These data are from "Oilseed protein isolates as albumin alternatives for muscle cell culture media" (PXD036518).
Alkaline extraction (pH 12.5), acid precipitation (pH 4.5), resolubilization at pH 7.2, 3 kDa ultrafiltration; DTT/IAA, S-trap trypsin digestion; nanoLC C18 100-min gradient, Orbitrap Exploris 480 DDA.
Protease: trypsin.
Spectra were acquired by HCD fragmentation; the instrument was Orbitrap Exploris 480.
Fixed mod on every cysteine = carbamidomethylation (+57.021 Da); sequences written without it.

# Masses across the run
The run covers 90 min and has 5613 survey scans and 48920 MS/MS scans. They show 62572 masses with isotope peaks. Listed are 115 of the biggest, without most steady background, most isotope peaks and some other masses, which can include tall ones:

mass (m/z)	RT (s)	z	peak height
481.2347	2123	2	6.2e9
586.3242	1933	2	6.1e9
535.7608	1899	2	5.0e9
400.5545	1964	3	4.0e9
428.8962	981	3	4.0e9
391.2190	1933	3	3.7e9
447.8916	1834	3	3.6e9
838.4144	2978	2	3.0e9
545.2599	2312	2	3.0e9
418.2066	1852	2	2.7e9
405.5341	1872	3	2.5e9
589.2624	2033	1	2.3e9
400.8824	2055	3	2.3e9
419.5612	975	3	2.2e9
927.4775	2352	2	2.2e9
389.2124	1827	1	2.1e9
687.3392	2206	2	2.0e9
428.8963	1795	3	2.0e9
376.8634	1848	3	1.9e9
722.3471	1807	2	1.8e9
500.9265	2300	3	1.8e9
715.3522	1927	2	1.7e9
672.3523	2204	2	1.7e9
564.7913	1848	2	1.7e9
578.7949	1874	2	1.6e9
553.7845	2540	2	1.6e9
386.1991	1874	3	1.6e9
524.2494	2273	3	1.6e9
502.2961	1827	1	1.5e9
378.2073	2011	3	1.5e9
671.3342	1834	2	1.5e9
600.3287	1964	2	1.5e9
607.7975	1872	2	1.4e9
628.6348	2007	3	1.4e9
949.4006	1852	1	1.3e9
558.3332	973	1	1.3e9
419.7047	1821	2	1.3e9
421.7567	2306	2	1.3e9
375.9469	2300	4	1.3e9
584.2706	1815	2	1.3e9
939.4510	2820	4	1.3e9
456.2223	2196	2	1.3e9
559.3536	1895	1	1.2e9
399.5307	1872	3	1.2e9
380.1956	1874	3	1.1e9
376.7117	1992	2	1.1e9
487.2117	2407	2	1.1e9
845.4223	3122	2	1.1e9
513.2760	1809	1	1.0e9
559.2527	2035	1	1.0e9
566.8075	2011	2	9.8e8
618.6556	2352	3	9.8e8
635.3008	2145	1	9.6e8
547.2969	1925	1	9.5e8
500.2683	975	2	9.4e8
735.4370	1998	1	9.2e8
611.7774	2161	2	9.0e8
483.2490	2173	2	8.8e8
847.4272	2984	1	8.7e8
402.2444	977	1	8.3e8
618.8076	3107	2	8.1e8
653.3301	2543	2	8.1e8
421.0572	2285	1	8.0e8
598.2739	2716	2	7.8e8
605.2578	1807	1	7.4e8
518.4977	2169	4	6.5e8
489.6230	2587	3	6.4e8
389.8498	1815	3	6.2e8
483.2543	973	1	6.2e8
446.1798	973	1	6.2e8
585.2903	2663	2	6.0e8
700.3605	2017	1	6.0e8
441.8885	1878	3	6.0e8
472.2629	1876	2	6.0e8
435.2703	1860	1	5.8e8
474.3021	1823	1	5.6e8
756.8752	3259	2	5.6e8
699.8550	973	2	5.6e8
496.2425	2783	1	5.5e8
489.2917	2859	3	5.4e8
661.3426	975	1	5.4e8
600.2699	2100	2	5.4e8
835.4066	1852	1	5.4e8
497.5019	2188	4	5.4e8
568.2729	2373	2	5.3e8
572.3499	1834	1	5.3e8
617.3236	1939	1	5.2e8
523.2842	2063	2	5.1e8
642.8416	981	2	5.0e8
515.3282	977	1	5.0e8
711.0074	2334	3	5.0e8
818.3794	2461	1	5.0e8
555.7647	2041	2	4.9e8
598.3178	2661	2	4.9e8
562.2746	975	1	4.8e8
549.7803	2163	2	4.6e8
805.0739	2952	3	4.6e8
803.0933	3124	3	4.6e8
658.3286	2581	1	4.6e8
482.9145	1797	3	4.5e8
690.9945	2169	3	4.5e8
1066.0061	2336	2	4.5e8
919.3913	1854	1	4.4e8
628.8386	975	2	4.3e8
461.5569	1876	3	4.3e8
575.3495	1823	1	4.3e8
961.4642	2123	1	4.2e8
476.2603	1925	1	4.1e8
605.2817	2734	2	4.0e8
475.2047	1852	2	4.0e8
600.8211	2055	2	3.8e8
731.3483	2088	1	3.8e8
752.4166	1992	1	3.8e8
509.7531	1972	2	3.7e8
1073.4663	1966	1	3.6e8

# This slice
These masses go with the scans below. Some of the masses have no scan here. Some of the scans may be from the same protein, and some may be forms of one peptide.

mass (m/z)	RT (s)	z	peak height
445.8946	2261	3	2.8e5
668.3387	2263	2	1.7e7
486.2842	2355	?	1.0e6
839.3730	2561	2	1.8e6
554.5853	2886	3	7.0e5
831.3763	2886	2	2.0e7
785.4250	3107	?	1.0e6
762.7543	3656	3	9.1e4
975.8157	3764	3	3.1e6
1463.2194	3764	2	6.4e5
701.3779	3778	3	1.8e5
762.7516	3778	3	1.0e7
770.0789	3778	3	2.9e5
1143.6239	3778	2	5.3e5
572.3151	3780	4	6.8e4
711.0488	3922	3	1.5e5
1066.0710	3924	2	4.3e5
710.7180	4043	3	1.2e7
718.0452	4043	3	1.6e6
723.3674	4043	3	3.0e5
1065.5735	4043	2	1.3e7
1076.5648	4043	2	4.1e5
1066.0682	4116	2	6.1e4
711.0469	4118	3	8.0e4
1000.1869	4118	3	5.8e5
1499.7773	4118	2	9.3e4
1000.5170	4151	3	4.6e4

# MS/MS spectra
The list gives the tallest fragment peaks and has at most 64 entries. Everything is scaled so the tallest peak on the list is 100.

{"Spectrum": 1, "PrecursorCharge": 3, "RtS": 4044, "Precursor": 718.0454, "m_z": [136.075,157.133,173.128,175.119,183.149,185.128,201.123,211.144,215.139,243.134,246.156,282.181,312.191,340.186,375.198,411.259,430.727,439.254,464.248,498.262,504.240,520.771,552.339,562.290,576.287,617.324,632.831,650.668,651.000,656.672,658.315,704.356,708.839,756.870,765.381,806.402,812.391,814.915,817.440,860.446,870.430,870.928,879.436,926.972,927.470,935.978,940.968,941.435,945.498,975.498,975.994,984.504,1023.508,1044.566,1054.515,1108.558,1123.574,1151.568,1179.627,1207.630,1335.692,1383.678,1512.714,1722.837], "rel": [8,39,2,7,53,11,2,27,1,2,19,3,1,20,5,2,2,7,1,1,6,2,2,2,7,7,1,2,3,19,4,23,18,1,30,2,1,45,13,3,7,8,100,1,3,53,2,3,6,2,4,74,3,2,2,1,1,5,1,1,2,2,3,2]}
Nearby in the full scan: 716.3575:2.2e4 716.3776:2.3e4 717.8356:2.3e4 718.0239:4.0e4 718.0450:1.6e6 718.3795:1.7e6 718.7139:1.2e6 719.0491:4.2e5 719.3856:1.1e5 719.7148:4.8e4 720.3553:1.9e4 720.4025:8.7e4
Peak annotations: no assignments
Best match: unassigned

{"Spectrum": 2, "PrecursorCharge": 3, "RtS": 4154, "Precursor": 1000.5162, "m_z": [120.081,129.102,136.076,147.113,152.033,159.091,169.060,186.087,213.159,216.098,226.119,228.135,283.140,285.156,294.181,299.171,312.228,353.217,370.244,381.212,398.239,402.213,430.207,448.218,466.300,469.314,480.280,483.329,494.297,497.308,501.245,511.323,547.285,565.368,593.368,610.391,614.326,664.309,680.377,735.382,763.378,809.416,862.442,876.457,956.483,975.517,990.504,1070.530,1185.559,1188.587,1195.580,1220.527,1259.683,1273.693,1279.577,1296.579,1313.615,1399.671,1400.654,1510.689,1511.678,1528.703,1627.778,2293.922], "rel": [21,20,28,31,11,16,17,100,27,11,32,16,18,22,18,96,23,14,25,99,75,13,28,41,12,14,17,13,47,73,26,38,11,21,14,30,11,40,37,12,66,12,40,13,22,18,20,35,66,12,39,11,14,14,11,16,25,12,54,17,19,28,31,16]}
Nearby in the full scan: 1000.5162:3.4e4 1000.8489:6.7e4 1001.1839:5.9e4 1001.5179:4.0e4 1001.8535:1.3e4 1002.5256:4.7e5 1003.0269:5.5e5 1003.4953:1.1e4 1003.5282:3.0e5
Peak annotations: 147.113 y1 +K, 294.181 y2 +F, 381.212 y3 +S, 494.297 y4 +I, 680.377 y5 +W, 809.416 y6 +E, 956.483 y7 +F, 1070.530 y8 +N, 1185.559 y9 +N[Deamidated], 1313.615 y10 +Q, 1400.654 y11 +S, 1528.703 y12 +Q, 1627.778 y13 +V, 1195.580 y20 2+, 186.087 b2 +GQ, 299.171 b3 +L, 398.239 b4 +V, 497.308 b5 +V, 610.391 b6 +I, 1273.693 b12, 129.102 y1-H2O, 1296.579 y10-NH3, 1510.689 y12-H2O, 1511.678 y12-NH3, 169.060 b2-NH3, 480.280 b5-NH3, 593.368 b6-NH3, 370.244 a4, 469.314 a5, 213.159 internal LV, 216.098 internal QS, 226.119 internal PQ, 228.135 internal VQ, 283.140 internal PQG, 312.228 internal LVV, 430.207 internal PQGF, 501.245 internal PQGFA, 664.309 internal PQGFAY, 120.081 immonium F, 136.076 immonium Y, 159.091 immonium W
Best match: GQLVVIPQGFAYVVQSQN[Deamidated]NFEWISFK
Reliability: fairly high
Protein: 11S globulin (BnaA08g13680D, A0A078FMU9)

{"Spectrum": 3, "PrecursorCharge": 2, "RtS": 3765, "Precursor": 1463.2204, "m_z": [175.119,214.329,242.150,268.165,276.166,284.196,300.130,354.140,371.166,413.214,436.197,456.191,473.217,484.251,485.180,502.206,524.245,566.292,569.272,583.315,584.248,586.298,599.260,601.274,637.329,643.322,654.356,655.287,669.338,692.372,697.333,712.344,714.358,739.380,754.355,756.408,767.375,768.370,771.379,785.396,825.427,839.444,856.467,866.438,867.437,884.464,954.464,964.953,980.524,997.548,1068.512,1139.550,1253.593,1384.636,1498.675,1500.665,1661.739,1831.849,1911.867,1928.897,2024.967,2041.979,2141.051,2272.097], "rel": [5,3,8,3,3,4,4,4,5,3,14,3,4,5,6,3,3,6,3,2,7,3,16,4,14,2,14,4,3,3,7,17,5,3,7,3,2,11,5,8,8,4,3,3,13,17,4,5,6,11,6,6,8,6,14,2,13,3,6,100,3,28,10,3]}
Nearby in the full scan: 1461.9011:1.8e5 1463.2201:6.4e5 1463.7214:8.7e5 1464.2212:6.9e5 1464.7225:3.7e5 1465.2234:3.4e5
Peak annotations: 175.119 y1 +R, 276.166 y2 +T, 436.197 y3 +C, 599.260 y4 +Y, 712.344 y5 +L, 825.427 y6 +I, 954.464 y7 +E, 1068.512 y8 +N, 1139.550 y9 +A, 1253.593 y10 +N, 1384.636 y11 +M, 1498.675 y12 +N, 1661.739 y13 +Y, 1831.849 y14 +K[Acetyl], 1928.897 y15 +P, 964.953 y15 2+, 2041.979 y16 +L, 2141.051 y17 +V, 2272.097 y18 +M, 284.196 b3 +GII, 583.315 b6 +QGN, 654.356 b7 +A, 785.396 b8 +M, 884.464 b9 +V, 997.548 b10 +L, 1911.867 y15-NH3, 2024.967 y16-NH3, 566.292 b6-NH3, 637.329 b7-NH3, 768.370 b8-NH3, 867.437 b9-NH3, 980.524 b10-NH3, 856.467 a9, 242.150 internal IQ, 268.165 internal PK[Acetyl], 300.130 internal QGN, 371.166 internal QGNA, 413.214 internal IQGN
Best match: GIIQGNAMVLPK[Acetyl]YNMNANEILYCTR
Reliability: fairly high
Protein: 11S globulin (BnaA08g13680D, A0A078FMU9)

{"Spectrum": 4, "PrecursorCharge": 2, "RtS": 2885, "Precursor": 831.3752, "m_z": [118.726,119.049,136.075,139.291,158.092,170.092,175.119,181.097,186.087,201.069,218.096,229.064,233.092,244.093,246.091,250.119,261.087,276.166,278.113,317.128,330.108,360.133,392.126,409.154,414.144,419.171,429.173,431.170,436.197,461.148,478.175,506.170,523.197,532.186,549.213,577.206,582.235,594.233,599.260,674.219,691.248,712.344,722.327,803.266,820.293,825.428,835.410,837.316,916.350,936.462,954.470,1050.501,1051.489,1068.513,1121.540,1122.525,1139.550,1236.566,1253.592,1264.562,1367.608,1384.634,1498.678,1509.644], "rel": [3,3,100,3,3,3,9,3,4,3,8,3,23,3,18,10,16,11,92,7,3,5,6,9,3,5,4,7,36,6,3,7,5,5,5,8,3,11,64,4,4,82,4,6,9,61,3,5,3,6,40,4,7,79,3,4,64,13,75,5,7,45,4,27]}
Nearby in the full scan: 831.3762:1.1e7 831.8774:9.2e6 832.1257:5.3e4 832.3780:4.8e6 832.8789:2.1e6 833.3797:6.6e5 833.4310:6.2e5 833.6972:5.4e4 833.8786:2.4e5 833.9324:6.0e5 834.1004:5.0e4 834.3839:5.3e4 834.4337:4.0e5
Relative to scan 3, this peptide measures about 1263.69 Da lighter. Shared peaks include that scan's y5, y6, y7, y8, y9, y10, y11 and y12.
Peak annotations: 175.119 y1 +R, 276.166 y2 +T, 436.197 y3 +C, 599.260 y4 +Y, 712.344 y5 +L, 825.428 y6 +I, 954.470 y7 +E, 1068.513 y8 +N, 1139.550 y9 +A, 1253.592 y10 +N, 1384.634 y11 +M, 1498.678 y12 +N, 278.113 b2 +YN, 409.154 b3 +M, 523.197 b4 +N, 594.233 b5 +A, 837.316 b7 +NE, 158.092 y1-NH3, 419.171 y3-NH3, 582.235 y4-NH3, 936.462 y7-H2O, 1050.501 y8-H2O, 1051.489 y8-NH3, 1121.540 y9-H2O, 1122.525 y9-NH3, 1236.566 y10-NH3, 1367.608 y11-NH3, 261.087 b2-NH3, 392.126 b3-NH3, 506.170 b4-NH3, 577.206 b5-NH3, 691.248 b6-NH3, 820.293 b7-NH3, 250.119 a2, 186.087 internal NA, 218.096 internal NM-CO, 244.093 internal NE, 246.091 internal NM, 317.128 internal MNA, 360.133 internal NMN, 429.173 internal NANE, 431.170 internal NMNA, 136.075 immonium Y
Best match: YNMNANEILYCTR
Reliability: high
Protein: 11S globulin (BnaA08g13680D, A0A078FMU9)

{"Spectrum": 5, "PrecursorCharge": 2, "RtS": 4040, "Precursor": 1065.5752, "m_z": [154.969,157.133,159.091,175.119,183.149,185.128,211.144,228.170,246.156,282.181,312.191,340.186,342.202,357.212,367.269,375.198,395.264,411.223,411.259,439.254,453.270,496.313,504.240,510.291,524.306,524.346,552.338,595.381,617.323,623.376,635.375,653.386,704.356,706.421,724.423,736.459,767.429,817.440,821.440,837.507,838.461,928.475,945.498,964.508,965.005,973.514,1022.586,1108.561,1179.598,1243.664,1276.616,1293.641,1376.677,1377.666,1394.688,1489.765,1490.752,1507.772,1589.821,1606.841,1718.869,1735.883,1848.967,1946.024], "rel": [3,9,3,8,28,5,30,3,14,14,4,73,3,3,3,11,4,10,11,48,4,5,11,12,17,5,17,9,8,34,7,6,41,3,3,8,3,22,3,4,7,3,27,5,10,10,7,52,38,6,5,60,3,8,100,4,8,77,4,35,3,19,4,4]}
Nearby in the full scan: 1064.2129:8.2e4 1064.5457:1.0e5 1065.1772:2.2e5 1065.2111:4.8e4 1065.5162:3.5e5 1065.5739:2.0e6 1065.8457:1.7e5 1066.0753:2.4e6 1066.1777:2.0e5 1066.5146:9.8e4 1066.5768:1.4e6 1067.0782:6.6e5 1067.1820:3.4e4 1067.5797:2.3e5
Peak annotations: 175.119 y1 +R, 246.156 y2 +A, 375.198 y3 +E, 504.240 y4 +E, 617.323 y5 +L, 704.356 y6 +S, 817.440 y7 +I, 945.498 y8 +Q, 1108.561 y9 +Y, 1179.598 y10 +A, 1293.641 y11 +N, 1394.688 y12 +T, 1507.772 y13 +L, 1606.841 y14 +V, 1735.883 y15 +E, 1848.967 y16 +L, 1946.024 y17 +P, 973.514 y17 2+, 185.128 b2 +AL, 282.181 b3 +P, 395.264 b4 +L, 524.306 b5 +E, 623.376 b6 +V, 736.459 b7 +L, 837.507 b8 +T, 1022.586 b10 +NA, 928.475 y8-NH3, 1276.616 y11-NH3, 1376.677 y12-H2O, 1377.666 y12-NH3, 1489.765 y13-H2O, 1490.752 y13-NH3, 1589.821 y14-NH3, 1718.869 y15-NH3, 964.508 y17-H2O 2+, 965.005 y17-NH3 2+, 157.133 a2, 367.269 a4, 496.313 a5, 595.381 a6, 183.149 internal LP-CO, 211.144 internal LP, 340.186 internal PLE, 342.202 internal LEV, 439.254 internal PLEV, 453.270 internal LPLE, 552.338 internal PLEVL, 653.386 internal PLEVLT
Best match: ALPLEVLTNAYQISLEEAR
Reliability: high
Protein: 11S globulin (BnaA08g13680D, A0A078FMU9)

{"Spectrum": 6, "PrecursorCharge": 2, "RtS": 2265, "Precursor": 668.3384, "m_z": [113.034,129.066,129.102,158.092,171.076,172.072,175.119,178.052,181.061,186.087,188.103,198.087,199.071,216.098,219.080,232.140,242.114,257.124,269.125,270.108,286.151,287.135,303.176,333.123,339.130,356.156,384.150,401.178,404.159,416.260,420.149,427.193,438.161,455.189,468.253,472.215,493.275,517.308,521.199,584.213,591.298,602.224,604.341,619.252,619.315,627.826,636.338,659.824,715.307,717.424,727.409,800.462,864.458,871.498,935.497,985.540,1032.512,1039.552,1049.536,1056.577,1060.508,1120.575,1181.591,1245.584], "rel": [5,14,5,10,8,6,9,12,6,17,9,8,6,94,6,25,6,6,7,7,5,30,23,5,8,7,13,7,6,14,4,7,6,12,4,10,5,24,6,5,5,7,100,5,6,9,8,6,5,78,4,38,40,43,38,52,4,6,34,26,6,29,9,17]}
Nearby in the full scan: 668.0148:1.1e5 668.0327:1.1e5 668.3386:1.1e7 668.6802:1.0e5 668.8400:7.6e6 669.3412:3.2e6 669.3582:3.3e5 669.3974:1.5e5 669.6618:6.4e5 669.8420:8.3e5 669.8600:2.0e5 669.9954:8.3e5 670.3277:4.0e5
Peak annotations: 175.119 y1 +R, 232.140 y2 +G, 303.176 y3 +A, 416.260 y4 +L, 517.308 y5 +T, 604.341 y6 +S, 717.424 y7 +I, 864.458 y8 +M[Oxidation], 935.497 y9 +A, 468.253 y9 2+, 1049.536 y10 +N, 1120.575 y11 +A, 216.098 b2 +TN, 287.135 b3 +A, 401.178 b4 +N, 472.215 b5 +A, 619.252 b6 +M[Oxidation], 158.092 y1-NH3, 286.151 y3-NH3, 800.462 y8-CH4SO, 871.498 y9-CH4SO, 985.540 y10-CH4SO, 1032.512 y10-NH3, 1056.577 y11-CH4SO, 198.087 b2-H2O, 199.071 b2-NH3, 269.125 b3-H2O, 270.108 b3-NH3, 384.150 b4-NH3, 455.189 b5-NH3, 602.224 b6-NH3, 715.307 b7-NH3, 188.103 a2, 636.338 precursor-CH4SO 2+, 659.824 precursor-NH3 2+, 129.066 internal AG, 186.087 internal NA, 219.080 internal AM[Oxidation], 257.124 internal ANA, 333.123 internal NAM[Oxidation], 404.159 internal ANAM[Oxidation]
Best match: TNANAM[Oxidation]ISTLAGR
Reliability: high
Protein: 11S globulin (BnaA08g13680D, A0A078FMU9)

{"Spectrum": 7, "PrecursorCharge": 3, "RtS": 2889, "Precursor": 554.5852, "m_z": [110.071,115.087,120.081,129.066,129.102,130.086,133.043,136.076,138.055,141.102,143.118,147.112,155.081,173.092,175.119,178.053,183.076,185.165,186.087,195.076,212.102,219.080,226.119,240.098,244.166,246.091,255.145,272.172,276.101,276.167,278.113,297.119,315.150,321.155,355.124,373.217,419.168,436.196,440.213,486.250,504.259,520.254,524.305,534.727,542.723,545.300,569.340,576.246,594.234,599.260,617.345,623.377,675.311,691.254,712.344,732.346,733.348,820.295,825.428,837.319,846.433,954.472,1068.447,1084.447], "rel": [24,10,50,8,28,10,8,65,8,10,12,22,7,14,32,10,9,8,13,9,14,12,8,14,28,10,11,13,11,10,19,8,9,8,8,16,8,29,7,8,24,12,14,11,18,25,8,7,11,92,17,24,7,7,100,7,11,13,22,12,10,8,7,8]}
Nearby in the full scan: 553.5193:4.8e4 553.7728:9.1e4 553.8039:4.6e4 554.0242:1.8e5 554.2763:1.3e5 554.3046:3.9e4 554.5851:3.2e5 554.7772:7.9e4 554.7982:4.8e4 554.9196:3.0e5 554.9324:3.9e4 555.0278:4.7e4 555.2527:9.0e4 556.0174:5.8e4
Same neutral mass as scan 4, at another charge and at about the same time. Recurring here: scan 4's b7, y1, y2, y3, y4, y5, y6 and y7.
Peak annotations: 175.119 y1 +R, 276.167 y2 +T, 436.196 y3 +C, 599.260 y4 +Y, 712.344 y5 +L, 825.428 y6 +I, 954.472 y7 +E, 278.113 b2 +YN, 594.234 b5 +MNA, 837.319 b7 +NE, 419.168 y3-NH3, 691.254 b6-NH3, 820.295 b7-NH3, 133.043 immonium C(cam), 136.076 immonium Y
Best match: YNMNANEILYCTR
Reliability: high
Protein: 11S globulin (BnaA08g13680D, A0A078FMU9)

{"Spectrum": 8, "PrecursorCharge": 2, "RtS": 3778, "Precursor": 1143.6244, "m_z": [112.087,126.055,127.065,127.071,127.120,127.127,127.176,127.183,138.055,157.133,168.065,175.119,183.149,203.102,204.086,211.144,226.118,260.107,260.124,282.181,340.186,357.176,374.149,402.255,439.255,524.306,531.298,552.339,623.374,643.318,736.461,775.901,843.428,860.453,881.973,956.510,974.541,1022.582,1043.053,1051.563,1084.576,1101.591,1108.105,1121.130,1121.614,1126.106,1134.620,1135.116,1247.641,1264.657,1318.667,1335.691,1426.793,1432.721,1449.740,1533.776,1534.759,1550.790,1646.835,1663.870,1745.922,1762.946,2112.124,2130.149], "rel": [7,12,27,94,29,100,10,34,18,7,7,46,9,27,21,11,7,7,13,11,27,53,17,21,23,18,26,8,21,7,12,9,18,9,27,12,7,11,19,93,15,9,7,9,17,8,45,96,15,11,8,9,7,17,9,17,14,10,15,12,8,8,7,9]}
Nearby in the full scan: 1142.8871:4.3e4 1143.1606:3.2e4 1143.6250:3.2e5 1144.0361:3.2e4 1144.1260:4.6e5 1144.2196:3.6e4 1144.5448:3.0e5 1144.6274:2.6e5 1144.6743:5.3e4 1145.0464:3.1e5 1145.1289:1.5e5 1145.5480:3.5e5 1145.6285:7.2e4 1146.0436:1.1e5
Compared with scan 5, the neutral mass is about 156.10 Da heavier. Recurring here: that scan's b3, b5, b6, b7, b10 and y1. Shifted by that mass: scan 5's y2 to 402.255 (y3 here), y3 to 531.298 (y4 here), y6 to 860.453 (y7 here), y8 to 1101.591 (y9 here), y9 to 1264.657 (y10 here).
Peak annotations: 175.119 y1 +R, 402.255 y3 +AR, 531.298 y4 +E, 860.453 y7 +SLE, 1101.591 y9 +QI, 1264.657 y10 +Y, 1335.691 y11 +A, 1449.740 y12 +N, 1550.790 y13 +T, 775.901 y13 2+, 1663.870 y14 +L, 1762.946 y15 +V, 881.973 y15 2+, 1051.563 y18 2+ +PLE, 1108.105 y19 2+ +L, 282.181 b3 +ALP, 524.306 b5 +LE, 623.374 b6 +V, 736.461 b7 +L, 1022.582 b10 +TNA, 1426.793 b13 +YQI, 2112.124 b19, 643.318 y5-NH3, 843.428 y7-NH3, 956.510 y8-NH3, 1084.576 y9-NH3, 1247.641 y10-NH3, 1318.667 y11-NH3, 1432.721 y12-NH3, 1533.776 y13-NH3, 1646.835 y14-NH3, 1745.922 y15-NH3, 1043.053 y18-NH3 2+, 157.133 a2, 1134.620 precursor-H2O 2+, 1135.116 precursor-NH3 2+, 183.149 internal LP-CO, 211.144 internal LP, 340.186 internal PLE, 439.255 internal PLEV, 552.339 internal PLEVL, 112.087 immonium R-NH3
Best match: ALPLEVLTNAYQISLEEARR
Reliability: high
Protein: 11S globulin (BnaA08g13680D, A0A078FMU9)

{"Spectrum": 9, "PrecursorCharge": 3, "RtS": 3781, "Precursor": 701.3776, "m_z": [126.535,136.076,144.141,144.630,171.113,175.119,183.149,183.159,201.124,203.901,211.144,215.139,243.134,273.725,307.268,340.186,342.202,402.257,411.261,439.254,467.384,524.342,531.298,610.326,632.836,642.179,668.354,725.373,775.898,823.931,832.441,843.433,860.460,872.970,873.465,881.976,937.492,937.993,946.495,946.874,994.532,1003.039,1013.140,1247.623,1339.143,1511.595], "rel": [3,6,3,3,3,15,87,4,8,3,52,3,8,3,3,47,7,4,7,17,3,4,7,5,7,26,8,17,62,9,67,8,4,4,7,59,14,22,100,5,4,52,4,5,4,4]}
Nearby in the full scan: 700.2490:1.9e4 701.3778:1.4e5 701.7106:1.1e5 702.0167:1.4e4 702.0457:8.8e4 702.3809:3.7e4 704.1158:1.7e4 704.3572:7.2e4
Against scan 8, the neutral mass is about 184.12 Da lighter. The two peak together, so the shorter may have broken off the longer in the ion source. The peaks in common include scan 8's y1, y3, y4, y7, y13 2+ and y15 2+. Shifted by that mass: scan 8's b5 to 340.186 (b3 here), b6 to 439.254 (b4 here).
Peak annotations: 175.119 y1 +R, 402.257 y3 +AR, 531.298 y4 +E, 860.460 y7 +SLE, 632.836 y10 2+ +YQI, 668.354 y11 2+ +A, 725.373 y12 2+ +N, 775.898 y13 2+ +T, 832.441 y14 2+ +L, 881.976 y15 2+ +V, 946.495 y16 2+ +E, 1003.039 y17 2+ +L, 211.144 b2 +PL, 340.186 b3 +E, 439.254 b4 +V, 843.433 y7-NH3, 823.931 y14-NH3 2+, 872.970 y15-H2O 2+, 873.465 y15-NH3 2+, 937.492 y16-H2O 2+, 994.532 y17-NH3 2+, 183.149 a2, 411.261 a4, 201.124 internal IS, 215.139 internal LT, 243.134 internal LE, 342.202 internal LEV, 136.076 immonium Y, 937.993 y16-H2O 2+ M+1
Best match: PLEVLTNAYQISLEEARR
Reliability: high
Protein: 11S globulin (BnaA08g13680D, A0A078FMU9)

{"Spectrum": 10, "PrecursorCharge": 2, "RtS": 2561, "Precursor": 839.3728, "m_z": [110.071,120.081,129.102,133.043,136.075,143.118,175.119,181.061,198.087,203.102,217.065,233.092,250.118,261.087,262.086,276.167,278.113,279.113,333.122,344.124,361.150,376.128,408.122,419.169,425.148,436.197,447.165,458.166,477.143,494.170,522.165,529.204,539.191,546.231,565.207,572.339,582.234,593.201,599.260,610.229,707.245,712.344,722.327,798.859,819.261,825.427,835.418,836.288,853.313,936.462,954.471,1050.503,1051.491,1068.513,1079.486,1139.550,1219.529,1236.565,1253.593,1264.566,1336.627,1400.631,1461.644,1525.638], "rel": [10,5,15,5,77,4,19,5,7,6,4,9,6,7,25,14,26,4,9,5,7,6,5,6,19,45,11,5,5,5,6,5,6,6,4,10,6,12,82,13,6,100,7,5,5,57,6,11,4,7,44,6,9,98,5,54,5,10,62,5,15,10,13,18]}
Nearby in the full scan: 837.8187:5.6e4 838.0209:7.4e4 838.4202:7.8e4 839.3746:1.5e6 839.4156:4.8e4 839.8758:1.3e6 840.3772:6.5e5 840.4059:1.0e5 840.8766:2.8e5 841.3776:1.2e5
Compared with scan 4, this peptide measures about 16.00 Da heavier. Recurring here: scan 4's y3, y4, y5, y6, y7, y8, y9 and y10. Moved by the same mass: that scan's b3 to 425.148, b4 to 539.191, b5 to 610.229, b7 to 853.313, y11 to 1400.631.
Peak annotations: 175.119 y1 +R, 276.167 y2 +T, 436.197 y3 +C, 599.260 y4 +Y, 712.344 y5 +L, 825.427 y6 +I, 954.471 y7 +E, 1068.513 y8 +N, 1139.550 y9 +A, 1253.593 y10 +N, 1400.631 y11 +M[Oxidation], 278.113 b2 +YN, 425.148 b3 +M[Oxidation], 539.191 b4 +N, 610.229 b5 +A, 853.313 b7 +NE, 1079.486 b9 +IL, 419.169 y3-NH3, 582.234 y4-NH3, 936.462 y7-H2O, 1050.503 y8-H2O, 1051.491 y8-NH3, 1236.565 y10-NH3, 1336.627 y11-CH4SO, 261.087 b2-NH3, 361.150 b3-CH4SO, 408.122 b3-NH3, 522.165 b4-NH3, 546.231 b5-CH4SO, 593.201 b5-NH3, 707.245 b6-NH3, 836.288 b7-NH3, 250.118 a2, 262.086 internal NM[Oxidation], 333.122 internal M[Oxidation]NA, 376.128 internal NM[Oxidation]N, 447.165 internal NM[Oxidation]NA, 133.043 immonium C(cam), 136.075 immonium Y
Best match: YNM[Oxidation]NANEILYCTR
Reliability: high
Protein: 11S globulin (BnaA08g13680D, A0A078FMU9)

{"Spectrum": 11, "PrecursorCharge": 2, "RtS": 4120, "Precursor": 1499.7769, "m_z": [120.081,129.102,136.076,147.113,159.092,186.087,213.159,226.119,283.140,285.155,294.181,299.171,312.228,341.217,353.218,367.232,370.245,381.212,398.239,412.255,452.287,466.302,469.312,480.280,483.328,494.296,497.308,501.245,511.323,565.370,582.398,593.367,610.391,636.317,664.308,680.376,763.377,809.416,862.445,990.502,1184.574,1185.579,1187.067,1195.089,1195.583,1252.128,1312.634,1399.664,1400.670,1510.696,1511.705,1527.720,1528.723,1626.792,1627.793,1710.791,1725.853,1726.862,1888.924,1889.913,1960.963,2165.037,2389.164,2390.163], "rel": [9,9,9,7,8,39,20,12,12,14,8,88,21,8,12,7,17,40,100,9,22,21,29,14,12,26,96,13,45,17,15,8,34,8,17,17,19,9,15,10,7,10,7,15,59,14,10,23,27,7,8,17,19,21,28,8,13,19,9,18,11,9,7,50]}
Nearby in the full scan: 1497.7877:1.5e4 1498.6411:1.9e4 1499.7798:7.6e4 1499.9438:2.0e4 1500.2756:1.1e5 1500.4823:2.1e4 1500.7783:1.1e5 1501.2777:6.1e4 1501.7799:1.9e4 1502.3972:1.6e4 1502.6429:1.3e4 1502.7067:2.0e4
Compared with scan 2, the neutral mass is about 0.99 Da lighter. The peaks in common include scan 2's b5, b6, y1, y2, y3, y4, y5 and y6. Moved by the same mass: that scan's y9 to 1184.574, y10 to 1312.634, y11 to 1399.664, y12 to 1527.720, y13 to 1626.792.
Peak annotations: 147.113 y1 +K, 294.181 y2 +F, 381.212 y3 +S, 494.296 y4 +I, 680.376 y5 +W, 809.416 y6 +E, 1184.574 y9 +NNF, 1312.634 y10 +Q, 1399.664 y11 +S, 1527.720 y12 +Q, 1626.792 y13 +V, 1725.853 y14 +V, 1888.924 y15 +Y, 2389.164 y20, 1195.089 y20 2+, 186.087 b2 +GQ, 299.171 b3 +L, 398.239 b4 +V, 497.308 b5 +V, 610.391 b6 +I, 129.102 y1-H2O, 1510.696 y12-NH3, 480.280 b5-NH3, 593.367 b6-NH3, 370.245 a4, 469.312 a5, 582.398 a6, 213.159 internal LV, 226.119 internal PQ, 283.140 internal PQG, 312.228 internal LVV, 341.217 internal QLV, 501.245 internal PQGFA, 664.308 internal PQGFAY, 120.081 immonium F, 136.076 immonium Y, 159.092 immonium W, 1185.579 y9 M+1, 1400.670 y11 M+1, 1511.705 y12-NH3 M+1, 1528.723 y12 M+1, 1627.793 y13 M+1, 1726.862 y14 M+1, 1889.913 y15 M+1
Best match: GQLVVIPQGFAYVVQSQNNFEWISFK
Reliability: high
Protein: 11S globulin (BnaA08g13680D, A0A078FMU9)

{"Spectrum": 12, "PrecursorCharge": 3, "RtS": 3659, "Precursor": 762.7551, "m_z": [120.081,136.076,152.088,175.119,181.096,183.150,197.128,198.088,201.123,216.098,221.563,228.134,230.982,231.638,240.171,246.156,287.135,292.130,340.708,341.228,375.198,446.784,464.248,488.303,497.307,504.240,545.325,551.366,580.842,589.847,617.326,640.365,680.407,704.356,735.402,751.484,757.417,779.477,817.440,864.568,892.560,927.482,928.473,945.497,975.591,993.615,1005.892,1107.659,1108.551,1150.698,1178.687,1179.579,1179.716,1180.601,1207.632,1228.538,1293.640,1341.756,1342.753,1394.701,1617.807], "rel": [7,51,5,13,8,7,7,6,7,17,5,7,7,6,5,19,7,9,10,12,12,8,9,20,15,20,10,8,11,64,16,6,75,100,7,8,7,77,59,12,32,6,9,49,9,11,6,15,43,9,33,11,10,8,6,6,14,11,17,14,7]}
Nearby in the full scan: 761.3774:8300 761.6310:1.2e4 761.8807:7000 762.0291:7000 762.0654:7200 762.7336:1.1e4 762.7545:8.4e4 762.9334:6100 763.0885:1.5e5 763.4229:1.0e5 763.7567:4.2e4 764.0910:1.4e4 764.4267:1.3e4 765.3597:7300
Against scan 5, the neutral mass is about 156.11 Da heavier. Recurring here: scan 5's y3, y4, y5, y6, y7, y8, y11 and y12. Shifted by that mass: that scan's b2 to 341.228 (b3 here), b4 to 551.366 (b5 here), b5 to 680.407 (b6 here), b6 to 779.477 (b7 here), b7 to 892.560 (b8 here).
Peak annotations: 175.119 y1 +R, 246.156 y2 +A, 375.198 y3 +E, 504.240 y4 +E, 617.326 y5 +L, 704.356 y6 +S, 817.440 y7 +I, 945.497 y8 +Q, 1293.640 y11 +NAY, 1394.701 y12 +T, 341.228 b3 +RAL, 551.366 b5 +PL, 680.407 b6 +E, 340.708 b6 2+, 779.477 b7 +V, 892.560 b8 +L, 446.784 b8 2+, 993.615 b9 +T, 497.307 b9 2+, 1107.659 b10 +N, 1178.687 b11 +A, 589.847 b11 2+, 1341.756 b12 +Y, 735.402 b13 2+ +Q, 927.482 y8-H2O, 928.473 y8-NH3, 464.248 y8-H2O 2+, 975.591 b9-H2O, 488.303 b9-H2O 2+, 545.325 b10-H2O 2+, 580.842 b11-H2O 2+, 751.484 a7, 864.568 a8, 1150.698 a11, 198.088 internal TN-H2O, 201.123 internal IS, 216.098 internal TN, 287.135 internal TNA, 292.130 internal YQ, 136.076 immonium Y, 1342.753 b12 M+1
Best match: RALPLEVLTNAYQISLEEAR
Reliability: high
Protein: 11S globulin (BnaA08g13680D, A0A078FMU9)

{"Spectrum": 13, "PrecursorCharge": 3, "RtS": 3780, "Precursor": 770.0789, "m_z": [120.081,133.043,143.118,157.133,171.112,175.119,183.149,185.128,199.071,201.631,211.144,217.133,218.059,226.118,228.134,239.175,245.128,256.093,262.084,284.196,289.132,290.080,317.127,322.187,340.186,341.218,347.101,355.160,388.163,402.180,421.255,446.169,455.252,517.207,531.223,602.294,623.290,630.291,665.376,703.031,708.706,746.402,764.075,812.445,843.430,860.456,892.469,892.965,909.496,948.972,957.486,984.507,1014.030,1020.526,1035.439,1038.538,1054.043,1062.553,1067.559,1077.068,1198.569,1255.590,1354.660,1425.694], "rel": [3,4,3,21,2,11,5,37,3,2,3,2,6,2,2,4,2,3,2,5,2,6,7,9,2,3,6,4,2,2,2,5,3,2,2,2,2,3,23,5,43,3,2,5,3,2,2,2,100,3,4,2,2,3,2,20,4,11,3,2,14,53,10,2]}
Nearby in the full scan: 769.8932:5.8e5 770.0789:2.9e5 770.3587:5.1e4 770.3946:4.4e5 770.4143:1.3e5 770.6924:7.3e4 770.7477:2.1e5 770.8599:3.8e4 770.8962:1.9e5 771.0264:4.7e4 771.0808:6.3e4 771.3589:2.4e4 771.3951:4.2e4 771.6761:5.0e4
Peak annotations: 175.119 y1 +R, 201.631 y3 2+ +AR, 860.456 y7, 957.486 y16 2+, 1014.030 y17 2+ +L, 1062.553 y18 2+ +P, 708.706 y18 3+, 746.402 y19 3+ +L, 185.128 b2 +AL, 1067.559 b19 2+, 843.430 y7-NH3, 948.972 y16-NH3 2+, 1054.043 y18-NH3 2+, 157.133 a2, 764.075 precursor-H2O 3+
Best match: ALPLEVLTNAYQISLEEARR plus a sodium ion in place of a proton (+21.982 Da), site not determined
Reliability: low
Protein: 11S globulin (BnaA08g13680D, A0A078FMU9), if the peptide is right

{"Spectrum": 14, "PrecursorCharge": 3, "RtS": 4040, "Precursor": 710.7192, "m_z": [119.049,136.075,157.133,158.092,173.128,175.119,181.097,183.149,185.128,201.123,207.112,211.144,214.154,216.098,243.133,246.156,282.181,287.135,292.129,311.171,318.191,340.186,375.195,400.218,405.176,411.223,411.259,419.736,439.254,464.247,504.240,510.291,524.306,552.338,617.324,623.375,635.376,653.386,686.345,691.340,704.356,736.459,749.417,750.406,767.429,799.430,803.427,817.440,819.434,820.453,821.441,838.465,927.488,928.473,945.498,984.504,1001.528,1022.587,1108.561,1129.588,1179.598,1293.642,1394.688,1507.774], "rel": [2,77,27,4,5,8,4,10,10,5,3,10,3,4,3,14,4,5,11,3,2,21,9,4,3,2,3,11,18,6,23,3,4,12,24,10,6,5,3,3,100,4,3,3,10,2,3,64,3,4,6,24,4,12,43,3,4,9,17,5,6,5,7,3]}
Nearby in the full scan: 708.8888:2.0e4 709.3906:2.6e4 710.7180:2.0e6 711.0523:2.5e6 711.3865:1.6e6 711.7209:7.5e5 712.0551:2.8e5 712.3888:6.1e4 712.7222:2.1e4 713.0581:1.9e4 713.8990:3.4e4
The same neutral mass as scan 5, at another charge and at about the same time. The peaks in common include scan 5's y6, y7, y8, y9, y10, y11, y12 and y13.
Peak annotations: 175.119 y1 +R, 246.156 y2 +A, 375.195 y3 +E, 504.240 y4 +E, 617.324 y5 +L, 704.356 y6 +S, 817.440 y7 +I, 945.498 y8 +Q, 1108.561 y9 +Y, 1179.598 y10 +A, 1293.642 y11 +N, 1394.688 y12 +T, 1507.774 y13 +L, 185.128 b2 +AL, 282.181 b3 +P, 524.306 b5 +LE, 623.375 b6 +V, 736.459 b7 +L, 1022.587 b10 +TNA, 158.092 y1-NH3, 686.345 y6-H2O, 799.430 y7-H2O, 400.218 y7-H2O 2+, 927.488 y8-H2O, 928.473 y8-NH3, 464.247 y8-H2O 2+, 157.133 a2, 173.128 internal IS-CO, 183.149 internal LP-CO, 201.123 internal IS, 211.144 internal LP, 216.098 internal TN, 243.133 internal LE, 287.135 internal TNA, 292.129 internal YQ, 340.186 internal PLE, 439.254 internal PLEV, 552.338 internal PLEVL, 653.386 internal PLEVLT, 136.075 immonium Y
Best match: ALPLEVLTNAYQISLEEAR
Reliability: high
Protein: 11S globulin (BnaA08g13680D, A0A078FMU9)

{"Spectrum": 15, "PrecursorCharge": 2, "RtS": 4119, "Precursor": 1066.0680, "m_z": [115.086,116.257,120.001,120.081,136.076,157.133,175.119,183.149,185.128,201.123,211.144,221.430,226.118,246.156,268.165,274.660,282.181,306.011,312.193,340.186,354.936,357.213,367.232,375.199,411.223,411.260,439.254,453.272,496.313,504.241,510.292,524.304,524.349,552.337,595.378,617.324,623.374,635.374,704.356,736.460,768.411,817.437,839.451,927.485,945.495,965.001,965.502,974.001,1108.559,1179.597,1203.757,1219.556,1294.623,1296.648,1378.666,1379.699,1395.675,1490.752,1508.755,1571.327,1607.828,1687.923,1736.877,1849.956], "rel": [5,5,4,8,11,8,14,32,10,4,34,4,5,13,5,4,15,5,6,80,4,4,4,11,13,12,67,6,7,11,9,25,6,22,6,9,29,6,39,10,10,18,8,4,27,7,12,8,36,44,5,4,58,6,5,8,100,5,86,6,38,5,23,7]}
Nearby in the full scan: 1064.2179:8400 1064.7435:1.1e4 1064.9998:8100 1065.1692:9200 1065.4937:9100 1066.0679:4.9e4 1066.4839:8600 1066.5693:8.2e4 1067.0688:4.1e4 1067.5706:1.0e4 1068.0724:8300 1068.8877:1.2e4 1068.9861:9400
Against scan 5, this peptide measures about 0.99 Da heavier. Recurring here: scan 5's y3, y4, y5, y6, y7, y8, y9 and y10. Moved by the same mass: that scan's y11 to 1294.623, y12 to 1395.675, y13 to 1508.755, y14 to 1607.828, y15 to 1736.877.
Peak annotations: 175.119 y1 +R, 246.156 y2 +A, 375.199 y3 +E, 504.241 y4 +E, 617.324 y5 +L, 704.356 y6 +S, 817.437 y7 +I, 945.495 y8 +Q, 1108.559 y9 +Y, 1179.597 y10 +A, 1294.623 y11 +N[Deamidated], 1395.675 y12 +T, 1508.755 y13 +L, 1607.828 y14 +V, 1736.877 y15 +E, 1849.956 y16 +L, 974.001 y17 2+ +P, 185.128 b2 +AL, 282.181 b3 +P, 524.304 b5 +LE, 623.374 b6 +V, 736.460 b7 +L, 927.485 y8-H2O, 1490.752 y13-H2O, 965.001 y17-H2O 2+, 965.502 y17-NH3 2+, 157.133 a2, 496.313 a5, 595.378 a6, 183.149 internal LP-CO, 201.123 internal IS, 211.144 internal LP, 340.186 internal PLE, 439.254 internal PLEV, 453.272 internal LPLE, 552.337 internal PLEVL, 136.076 immonium Y
Best match: ALPLEVLTN[Deamidated]AYQISLEEAR
Reliability: high
Protein: 11S globulin (BnaA08g13680D, A0A078FMU9)

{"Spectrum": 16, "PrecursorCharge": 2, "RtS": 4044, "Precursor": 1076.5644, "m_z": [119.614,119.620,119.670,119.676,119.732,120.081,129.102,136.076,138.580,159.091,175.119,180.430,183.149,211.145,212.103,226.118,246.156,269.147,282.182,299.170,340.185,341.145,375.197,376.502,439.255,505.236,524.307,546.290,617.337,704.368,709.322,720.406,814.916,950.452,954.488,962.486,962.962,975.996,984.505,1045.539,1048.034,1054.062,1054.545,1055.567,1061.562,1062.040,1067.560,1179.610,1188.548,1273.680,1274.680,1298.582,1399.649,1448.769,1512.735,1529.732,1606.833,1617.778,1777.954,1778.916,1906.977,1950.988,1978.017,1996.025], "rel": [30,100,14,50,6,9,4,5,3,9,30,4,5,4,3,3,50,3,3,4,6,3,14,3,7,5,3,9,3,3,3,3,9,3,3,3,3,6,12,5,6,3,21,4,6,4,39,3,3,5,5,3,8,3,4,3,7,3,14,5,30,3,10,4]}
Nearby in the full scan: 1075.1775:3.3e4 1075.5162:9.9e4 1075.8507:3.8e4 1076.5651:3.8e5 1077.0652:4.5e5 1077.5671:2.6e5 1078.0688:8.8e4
Compared with scan 5, this peptide measures about 21.98 Da heavier. Shared peaks include that scan's b3, y1, y2, y3, y5, y6, y10 and y14. Moved by the same mass, divided by the ion's charge: that scan's b5 to 546.290, y17 2+ to 984.505.
Peak annotations: 175.119 y1 +R, 246.156 y2 +A, 375.197 y3 +E, 617.337 y5 +LE, 704.368 y6 +S, 1179.610 y10, 1606.833 y14, 984.505 y17 2+ +PLE[Cation:Na], 282.182 b3 +ALP, 546.290 b5 +LE[Cation:Na], 1448.769 b13, 1777.954 b16 +SLE, 1906.977 b17 +E, 1978.017 b18 +A, 1950.988 y17-NH3, 975.996 y17-NH3 2+, 1067.560 precursor-H2O 2+, 136.076 immonium Y
Best match: ALPLEVLTNAYQISLEEAR plus a sodium ion in place of a proton (+21.982 Da), site not determined
Reliability: fairly high
Protein: 11S globulin (BnaA08g13680D, A0A078FMU9)

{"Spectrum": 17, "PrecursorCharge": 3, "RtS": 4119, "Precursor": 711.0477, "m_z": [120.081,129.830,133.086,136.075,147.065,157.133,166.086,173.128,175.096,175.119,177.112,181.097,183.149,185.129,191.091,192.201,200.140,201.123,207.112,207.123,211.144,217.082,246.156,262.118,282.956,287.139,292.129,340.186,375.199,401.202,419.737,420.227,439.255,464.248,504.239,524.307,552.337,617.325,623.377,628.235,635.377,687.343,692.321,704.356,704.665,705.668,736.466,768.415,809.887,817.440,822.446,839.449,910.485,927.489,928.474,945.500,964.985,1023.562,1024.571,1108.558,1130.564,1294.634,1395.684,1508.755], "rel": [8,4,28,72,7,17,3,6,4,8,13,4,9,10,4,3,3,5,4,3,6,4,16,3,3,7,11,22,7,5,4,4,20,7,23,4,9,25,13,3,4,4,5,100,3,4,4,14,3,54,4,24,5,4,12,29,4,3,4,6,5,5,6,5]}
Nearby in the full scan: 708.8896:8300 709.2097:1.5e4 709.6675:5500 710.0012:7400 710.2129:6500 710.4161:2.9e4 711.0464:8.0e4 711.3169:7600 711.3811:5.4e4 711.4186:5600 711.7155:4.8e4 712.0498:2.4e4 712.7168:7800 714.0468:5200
The same neutral mass as scan 15, at another charge and at about the same time. Shared peaks include scan 15's y5, y6, y7, y8, y9, y11, y12 and y13.
Peak annotations: 175.119 y1 +R, 246.156 y2 +A, 375.199 y3 +E, 504.239 y4 +E, 617.325 y5 +L, 704.356 y6 +S, 817.440 y7 +I, 945.500 y8 +Q, 1108.558 y9 +Y, 1294.634 y11 +N[Deamidated]A, 1395.684 y12 +T, 1508.755 y13 +L, 185.129 b2 +AL, 524.307 b5 +PLE, 623.377 b6 +V, 736.466 b7 +L, 1023.562 b10 +TN[Deamidated]A, 927.489 y8-H2O, 928.474 y8-NH3, 464.248 y8-H2O 2+, 157.133 a2, 173.128 internal IS-CO, 183.149 internal LP-CO, 201.123 internal IS, 211.144 internal LP, 217.082 internal TN[Deamidated], 292.129 internal YQ, 340.186 internal PLE, 401.202 internal LTN[Deamidated]A, 439.255 internal PLEV, 552.337 internal PLEVL, 136.075 immonium Y, 1024.571 b10 M+1
Best match: ALPLEVLTN[Deamidated]AYQISLEEAR
Reliability: high
Protein: 11S globulin (BnaA08g13680D, A0A078FMU9)

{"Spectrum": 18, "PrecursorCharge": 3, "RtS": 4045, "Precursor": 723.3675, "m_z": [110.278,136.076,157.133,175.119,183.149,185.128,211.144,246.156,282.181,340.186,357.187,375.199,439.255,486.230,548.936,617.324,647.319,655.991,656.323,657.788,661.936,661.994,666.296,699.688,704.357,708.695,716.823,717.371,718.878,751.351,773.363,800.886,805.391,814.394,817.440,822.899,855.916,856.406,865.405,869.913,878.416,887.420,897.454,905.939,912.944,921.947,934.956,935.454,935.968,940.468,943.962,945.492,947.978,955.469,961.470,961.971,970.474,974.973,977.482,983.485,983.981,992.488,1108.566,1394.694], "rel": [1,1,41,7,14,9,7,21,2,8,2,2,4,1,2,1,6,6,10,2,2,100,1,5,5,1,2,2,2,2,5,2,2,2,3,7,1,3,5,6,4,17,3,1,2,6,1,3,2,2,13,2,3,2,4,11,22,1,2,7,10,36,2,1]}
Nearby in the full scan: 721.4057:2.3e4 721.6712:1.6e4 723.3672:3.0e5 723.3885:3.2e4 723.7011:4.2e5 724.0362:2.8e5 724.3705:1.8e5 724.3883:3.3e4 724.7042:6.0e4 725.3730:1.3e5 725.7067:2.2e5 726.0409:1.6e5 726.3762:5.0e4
Peak annotations: no assignments
Best match: no confident match

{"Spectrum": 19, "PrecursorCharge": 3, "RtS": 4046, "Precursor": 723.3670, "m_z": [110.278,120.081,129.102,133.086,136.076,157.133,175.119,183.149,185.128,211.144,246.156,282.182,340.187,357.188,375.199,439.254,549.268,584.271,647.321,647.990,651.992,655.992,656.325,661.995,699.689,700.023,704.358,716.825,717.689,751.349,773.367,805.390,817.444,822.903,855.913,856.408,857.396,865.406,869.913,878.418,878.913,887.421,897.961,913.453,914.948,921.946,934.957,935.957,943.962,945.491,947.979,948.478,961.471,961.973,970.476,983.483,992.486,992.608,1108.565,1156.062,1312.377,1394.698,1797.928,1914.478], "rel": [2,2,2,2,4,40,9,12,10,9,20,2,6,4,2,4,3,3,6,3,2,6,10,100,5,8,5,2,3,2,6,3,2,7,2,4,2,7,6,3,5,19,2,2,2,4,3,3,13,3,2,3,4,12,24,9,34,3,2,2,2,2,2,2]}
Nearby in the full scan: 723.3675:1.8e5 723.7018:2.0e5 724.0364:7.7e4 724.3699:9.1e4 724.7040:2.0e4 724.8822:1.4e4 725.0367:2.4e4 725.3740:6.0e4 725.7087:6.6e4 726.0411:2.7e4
Peak annotations: no assignments
Best match: no peptide assigned

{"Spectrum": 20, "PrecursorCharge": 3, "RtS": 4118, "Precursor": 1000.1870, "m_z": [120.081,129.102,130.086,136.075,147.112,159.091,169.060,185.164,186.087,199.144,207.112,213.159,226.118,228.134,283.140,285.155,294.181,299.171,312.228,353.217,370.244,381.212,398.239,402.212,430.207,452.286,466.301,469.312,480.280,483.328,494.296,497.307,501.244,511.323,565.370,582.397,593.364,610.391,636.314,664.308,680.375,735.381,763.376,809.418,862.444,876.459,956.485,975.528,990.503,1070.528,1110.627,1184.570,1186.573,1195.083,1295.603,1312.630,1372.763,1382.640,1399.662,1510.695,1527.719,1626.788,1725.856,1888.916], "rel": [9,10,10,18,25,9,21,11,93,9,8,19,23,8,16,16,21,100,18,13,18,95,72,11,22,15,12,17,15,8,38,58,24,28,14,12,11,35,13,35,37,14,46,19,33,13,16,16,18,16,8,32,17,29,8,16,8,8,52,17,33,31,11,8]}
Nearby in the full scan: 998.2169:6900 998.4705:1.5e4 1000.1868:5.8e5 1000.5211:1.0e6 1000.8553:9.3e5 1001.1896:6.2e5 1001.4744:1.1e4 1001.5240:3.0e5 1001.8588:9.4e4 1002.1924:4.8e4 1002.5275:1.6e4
Same neutral mass as scan 11, at another charge and at about the same time. Shared peaks include scan 11's y9, y10, y11, y12, y13, y14, y15 and y20 2+.
Peak annotations: 147.112 y1 +K, 294.181 y2 +F, 381.212 y3 +S, 494.296 y4 +I, 680.375 y5 +W, 809.418 y6 +E, 956.485 y7 +F, 1070.528 y8 +N, 1184.570 y9 +N, 1312.630 y10 +Q, 1399.662 y11 +S, 1527.719 y12 +Q, 1626.788 y13 +V, 1725.856 y14 +V, 1888.916 y15 +Y, 1195.083 y20 2+, 186.087 b2 +GQ, 299.171 b3 +L, 398.239 b4 +V, 497.307 b5 +V, 610.391 b6 +I, 1110.627 b11, 1372.763 b13 +YV, 129.102 y1-H2O, 130.086 y1-NH3, 1295.603 y10-NH3, 1382.640 y11-NH3, 1510.695 y12-NH3, 1186.573 y20-NH3 2+, 169.060 b2-NH3, 480.280 b5-NH3, 593.364 b6-NH3, 370.244 a4, 469.312 a5, 582.397 a6, 185.164 internal LV-CO, 199.144 internal VV, 213.159 internal LV, 226.118 internal PQ, 228.134 internal VQ, 283.140 internal PQG, 312.228 internal LVV, 430.207 internal PQGF, 501.244 internal PQGFA, 664.308 internal PQGFAY, 120.081 immonium F, 136.075 immonium Y, 159.091 immonium W
Best match: GQLVVIPQGFAYVVQSQNNFEWISFK
Reliability: high
Protein: 11S globulin (BnaA08g13680D, A0A078FMU9)

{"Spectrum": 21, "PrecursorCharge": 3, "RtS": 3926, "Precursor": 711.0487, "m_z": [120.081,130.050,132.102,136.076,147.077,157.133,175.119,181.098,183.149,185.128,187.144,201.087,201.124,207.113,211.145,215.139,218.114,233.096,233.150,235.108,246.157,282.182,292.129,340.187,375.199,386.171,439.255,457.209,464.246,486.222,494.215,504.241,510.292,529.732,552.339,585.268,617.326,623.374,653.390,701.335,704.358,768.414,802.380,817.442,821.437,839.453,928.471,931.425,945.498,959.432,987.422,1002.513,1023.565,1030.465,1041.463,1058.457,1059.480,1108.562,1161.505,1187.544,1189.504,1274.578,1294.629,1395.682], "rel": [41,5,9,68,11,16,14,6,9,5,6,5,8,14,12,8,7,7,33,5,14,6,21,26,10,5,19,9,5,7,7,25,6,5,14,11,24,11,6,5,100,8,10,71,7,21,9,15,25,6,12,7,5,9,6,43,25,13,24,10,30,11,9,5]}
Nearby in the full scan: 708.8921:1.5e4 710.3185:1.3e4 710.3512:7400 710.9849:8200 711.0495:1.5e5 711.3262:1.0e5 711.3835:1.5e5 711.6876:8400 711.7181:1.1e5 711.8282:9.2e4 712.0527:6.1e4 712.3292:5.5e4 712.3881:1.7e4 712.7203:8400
The same neutral mass as scan 15, at another charge, but 3 min earlier. The peaks in common include that scan's y4, y5, y6, y7, y8, y9, y11 and y12.
Peak annotations: 175.119 y1 +R, 246.157 y2 +A, 375.199 y3 +E, 504.241 y4 +E, 617.326 y5 +L, 704.358 y6 +S, 817.442 y7 +I, 945.498 y8 +Q, 1108.562 y9 +Y, 1294.629 y11 +N[Deamidated]A, 1395.682 y12 +T, 185.128 b2 +AL, 282.182 b3 +P, 623.374 b6 +LEV, 1023.565 b10, 928.471 y8-NH3, 464.246 y8-H2O 2+, 157.133 a2, 183.149 internal LP-CO, 187.144 internal LT-CO, 201.087 internal EA, 201.124 internal IS, 207.113 internal AY-CO, 211.145 internal LP, 215.139 internal LT, 235.108 internal AY, 292.129 internal YQ, 340.187 internal PLE, 439.255 internal PLEV, 552.339 internal PLEVL, 653.390 internal PLEVLT, 136.076 immonium Y
Best match: ALPLEVLTN[Deamidated]AYQISLEEAR
Reliability: fairly high
Protein: 11S globulin (BnaA08g13680D, A0A078FMU9)

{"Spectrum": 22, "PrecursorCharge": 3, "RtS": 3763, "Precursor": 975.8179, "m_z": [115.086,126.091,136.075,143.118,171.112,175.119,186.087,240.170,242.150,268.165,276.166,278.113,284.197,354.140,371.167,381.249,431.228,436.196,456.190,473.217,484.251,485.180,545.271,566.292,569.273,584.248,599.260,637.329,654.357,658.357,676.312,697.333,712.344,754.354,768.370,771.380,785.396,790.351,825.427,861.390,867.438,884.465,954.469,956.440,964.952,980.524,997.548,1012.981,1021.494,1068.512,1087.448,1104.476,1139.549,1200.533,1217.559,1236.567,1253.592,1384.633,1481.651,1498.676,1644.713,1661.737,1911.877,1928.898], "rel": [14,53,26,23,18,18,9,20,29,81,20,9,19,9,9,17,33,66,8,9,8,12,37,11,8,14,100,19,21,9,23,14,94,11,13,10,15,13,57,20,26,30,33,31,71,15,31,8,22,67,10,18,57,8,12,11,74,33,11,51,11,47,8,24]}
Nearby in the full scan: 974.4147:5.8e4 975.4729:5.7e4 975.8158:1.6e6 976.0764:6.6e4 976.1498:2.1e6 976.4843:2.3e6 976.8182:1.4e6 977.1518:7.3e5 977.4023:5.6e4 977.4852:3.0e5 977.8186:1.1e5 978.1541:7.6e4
Same neutral mass as scan 3, at another charge and at about the same time. The peaks in common include that scan's y8, y9, y10, y11, y12, y13, y15 and y15 2+.
Peak annotations: 175.119 y1 +R, 276.166 y2 +T, 436.196 y3 +C, 599.260 y4 +Y, 712.344 y5 +L, 825.427 y6 +I, 954.469 y7 +E, 1068.512 y8 +N, 1139.549 y9 +A, 1253.592 y10 +N, 1384.633 y11 +M, 1498.676 y12 +N, 1661.737 y13 +Y, 1928.898 y15 +PK[Acetyl], 964.952 y15 2+, 1021.494 y16 2+ +L, 171.112 b2 +GI, 284.197 b3 +I, 654.357 b7, 785.396 b8 +M, 884.465 b9 +V, 997.548 b10 +L, 1236.567 y10-NH3, 1481.651 y12-NH3, 1644.713 y13-NH3, 1911.877 y15-NH3, 956.440 y15-NH3 2+, 1012.981 y16-NH3 2+, 566.292 b6-NH3, 637.329 b7-NH3, 768.370 b8-NH3, 867.438 b9-NH3, 980.524 b10-NH3, 143.118 a2, 186.087 internal QG, 240.170 internal PK[Acetyl]-CO, 242.150 internal IQ, 268.165 internal PK[Acetyl], 278.113 internal YN, 371.167 internal QGNA, 381.249 internal LPK[Acetyl], 431.228 internal PK[Acetyl]Y, 545.271 internal PK[Acetyl]YN, 676.312 internal PK[Acetyl]YNM, 790.351 internal PK[Acetyl]YNMN, 126.091 immonium K(ac)-NH3, 136.075 immonium Y
Best match: GIIQGNAMVLPK[Acetyl]YNMNANEILYCTR
Reliability: fairly high
Protein: 11S globulin (BnaA08g13680D, A0A078FMU9)

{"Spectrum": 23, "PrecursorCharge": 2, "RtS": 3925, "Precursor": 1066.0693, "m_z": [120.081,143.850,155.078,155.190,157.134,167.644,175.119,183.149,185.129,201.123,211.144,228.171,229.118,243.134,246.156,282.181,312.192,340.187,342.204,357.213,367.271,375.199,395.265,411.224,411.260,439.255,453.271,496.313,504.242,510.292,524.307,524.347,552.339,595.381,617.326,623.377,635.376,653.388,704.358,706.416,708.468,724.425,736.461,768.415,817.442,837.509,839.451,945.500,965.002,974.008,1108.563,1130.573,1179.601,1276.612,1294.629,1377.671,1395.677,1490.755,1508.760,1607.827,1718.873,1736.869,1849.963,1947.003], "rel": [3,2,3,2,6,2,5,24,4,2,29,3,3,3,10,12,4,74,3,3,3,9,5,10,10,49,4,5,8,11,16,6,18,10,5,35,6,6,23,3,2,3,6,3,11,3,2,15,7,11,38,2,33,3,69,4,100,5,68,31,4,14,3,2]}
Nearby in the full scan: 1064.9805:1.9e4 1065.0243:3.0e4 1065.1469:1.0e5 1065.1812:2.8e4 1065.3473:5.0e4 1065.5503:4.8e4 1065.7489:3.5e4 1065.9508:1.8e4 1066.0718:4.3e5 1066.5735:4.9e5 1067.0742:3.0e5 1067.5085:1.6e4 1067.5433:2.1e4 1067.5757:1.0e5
Same neutral mass as scan 21, at another charge and at about the same time. Recurring here: that scan's y4, y5, y6, y7, y8, y9, y11 and y12.
Peak annotations: 175.119 y1 +R, 246.156 y2 +A, 375.199 y3 +E, 504.242 y4 +E, 617.326 y5 +L, 704.358 y6 +S, 817.442 y7 +I, 945.500 y8 +Q, 1108.563 y9 +Y, 1179.601 y10 +A, 1294.629 y11 +N[Deamidated], 1395.677 y12 +T, 1508.760 y13 +L, 1607.827 y14 +V, 1736.869 y15 +E, 1849.963 y16 +L, 1947.003 y17 +P, 974.008 y17 2+, 185.129 b2 +AL, 282.181 b3 +P, 395.265 b4 +L, 524.307 b5 +E, 623.377 b6 +V, 736.461 b7 +L, 837.509 b8 +T, 1276.612 y11-H2O, 1377.671 y12-H2O, 1490.755 y13-H2O, 1718.873 y15-H2O, 965.002 y17-H2O 2+, 157.134 a2, 367.271 a4, 496.313 a5, 595.381 a6, 708.468 a7, 183.149 internal LP-CO, 201.123 internal IS, 211.144 internal LP, 229.118 internal EV, 243.134 internal LE, 340.187 internal PLE, 342.204 internal LEV, 439.255 internal PLEV, 453.271 internal LPLE, 552.339 internal PLEVL, 653.388 internal PLEVLT
Best match: ALPLEVLTN[Deamidated]AYQISLEEAR
Reliability: high
Protein: 11S globulin (BnaA08g13680D, A0A078FMU9)

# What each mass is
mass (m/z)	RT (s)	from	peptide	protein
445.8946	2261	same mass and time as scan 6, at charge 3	TNANAM[Oxidation]ISTLAGR	11S globulin (A0A078FMU9)
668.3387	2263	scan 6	TNANAM[Oxidation]ISTLAGR	11S globulin (A0A078FMU9)
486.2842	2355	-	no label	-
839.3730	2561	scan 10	YNM[Oxidation]NANEILYCTR	11S globulin (A0A078FMU9)
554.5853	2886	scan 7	YNMNANEILYCTR	11S globulin (A0A078FMU9)
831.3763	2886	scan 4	YNMNANEILYCTR	11S globulin (A0A078FMU9)
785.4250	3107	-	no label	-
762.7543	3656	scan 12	RALPLEVLTNAYQISLEEAR	11S globulin (A0A078FMU9)
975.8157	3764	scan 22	GIIQGNAMVLPK[Acetyl]YNMNANEILYCTR	11S globulin (A0A078FMU9)
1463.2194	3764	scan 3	GIIQGNAMVLPK[Acetyl]YNMNANEILYCTR	11S globulin (A0A078FMU9)
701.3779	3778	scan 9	PLEVLTNAYQISLEEARR	11S globulin (A0A078FMU9)
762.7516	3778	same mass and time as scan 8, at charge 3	ALPLEVLTNAYQISLEEARR	11S globulin (A0A078FMU9)
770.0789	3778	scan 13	ALPLEVLTNAYQISLEEARR, carrying a sodium ion in place of a proton (+21.982 Da) at an undetermined site (only a guess)	11S globulin (A0A078FMU9), if the peptide is right
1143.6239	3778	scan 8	ALPLEVLTNAYQISLEEARR	11S globulin (A0A078FMU9)
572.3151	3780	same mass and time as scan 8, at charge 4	ALPLEVLTNAYQISLEEARR	11S globulin (A0A078FMU9)
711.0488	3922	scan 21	ALPLEVLTN[Deamidated]AYQISLEEAR	11S globulin (A0A078FMU9)
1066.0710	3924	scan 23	ALPLEVLTN[Deamidated]AYQISLEEAR	11S globulin (A0A078FMU9)
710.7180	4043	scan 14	ALPLEVLTNAYQISLEEAR	11S globulin (A0A078FMU9)
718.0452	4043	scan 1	no label	-
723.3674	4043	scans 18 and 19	no label	-
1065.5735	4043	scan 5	ALPLEVLTNAYQISLEEAR	11S globulin (A0A078FMU9)
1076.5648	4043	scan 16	ALPLEVLTNAYQISLEEAR and a sodium ion in place of a proton (+21.982 Da), position not fixed by the fragments	11S globulin (A0A078FMU9)
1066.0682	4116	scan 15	ALPLEVLTN[Deamidated]AYQISLEEAR	11S globulin (A0A078FMU9)
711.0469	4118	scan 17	ALPLEVLTN[Deamidated]AYQISLEEAR	11S globulin (A0A078FMU9)
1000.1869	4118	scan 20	GQLVVIPQGFAYVVQSQNNFEWISFK	11S globulin (A0A078FMU9)
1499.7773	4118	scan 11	GQLVVIPQGFAYVVQSQNNFEWISFK	11S globulin (A0A078FMU9)
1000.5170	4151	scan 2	GQLVVIPQGFAYVVQSQN[Deamidated]NFEWISFK	11S globulin (A0A078FMU9)

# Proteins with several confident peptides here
- Scans 2, 3, 4, 5, 6, 7, 8, 9, 10, 11, 12, 14, 15, 16, 17, 20, 21, 22 and 23: 8 peptides of 11S globulin (BnaA08g13680D, A0A078FMU9). These scans cover residues 356-380, 403-441 and 446-466 of its 493 residues. Scan 13 may belong here too.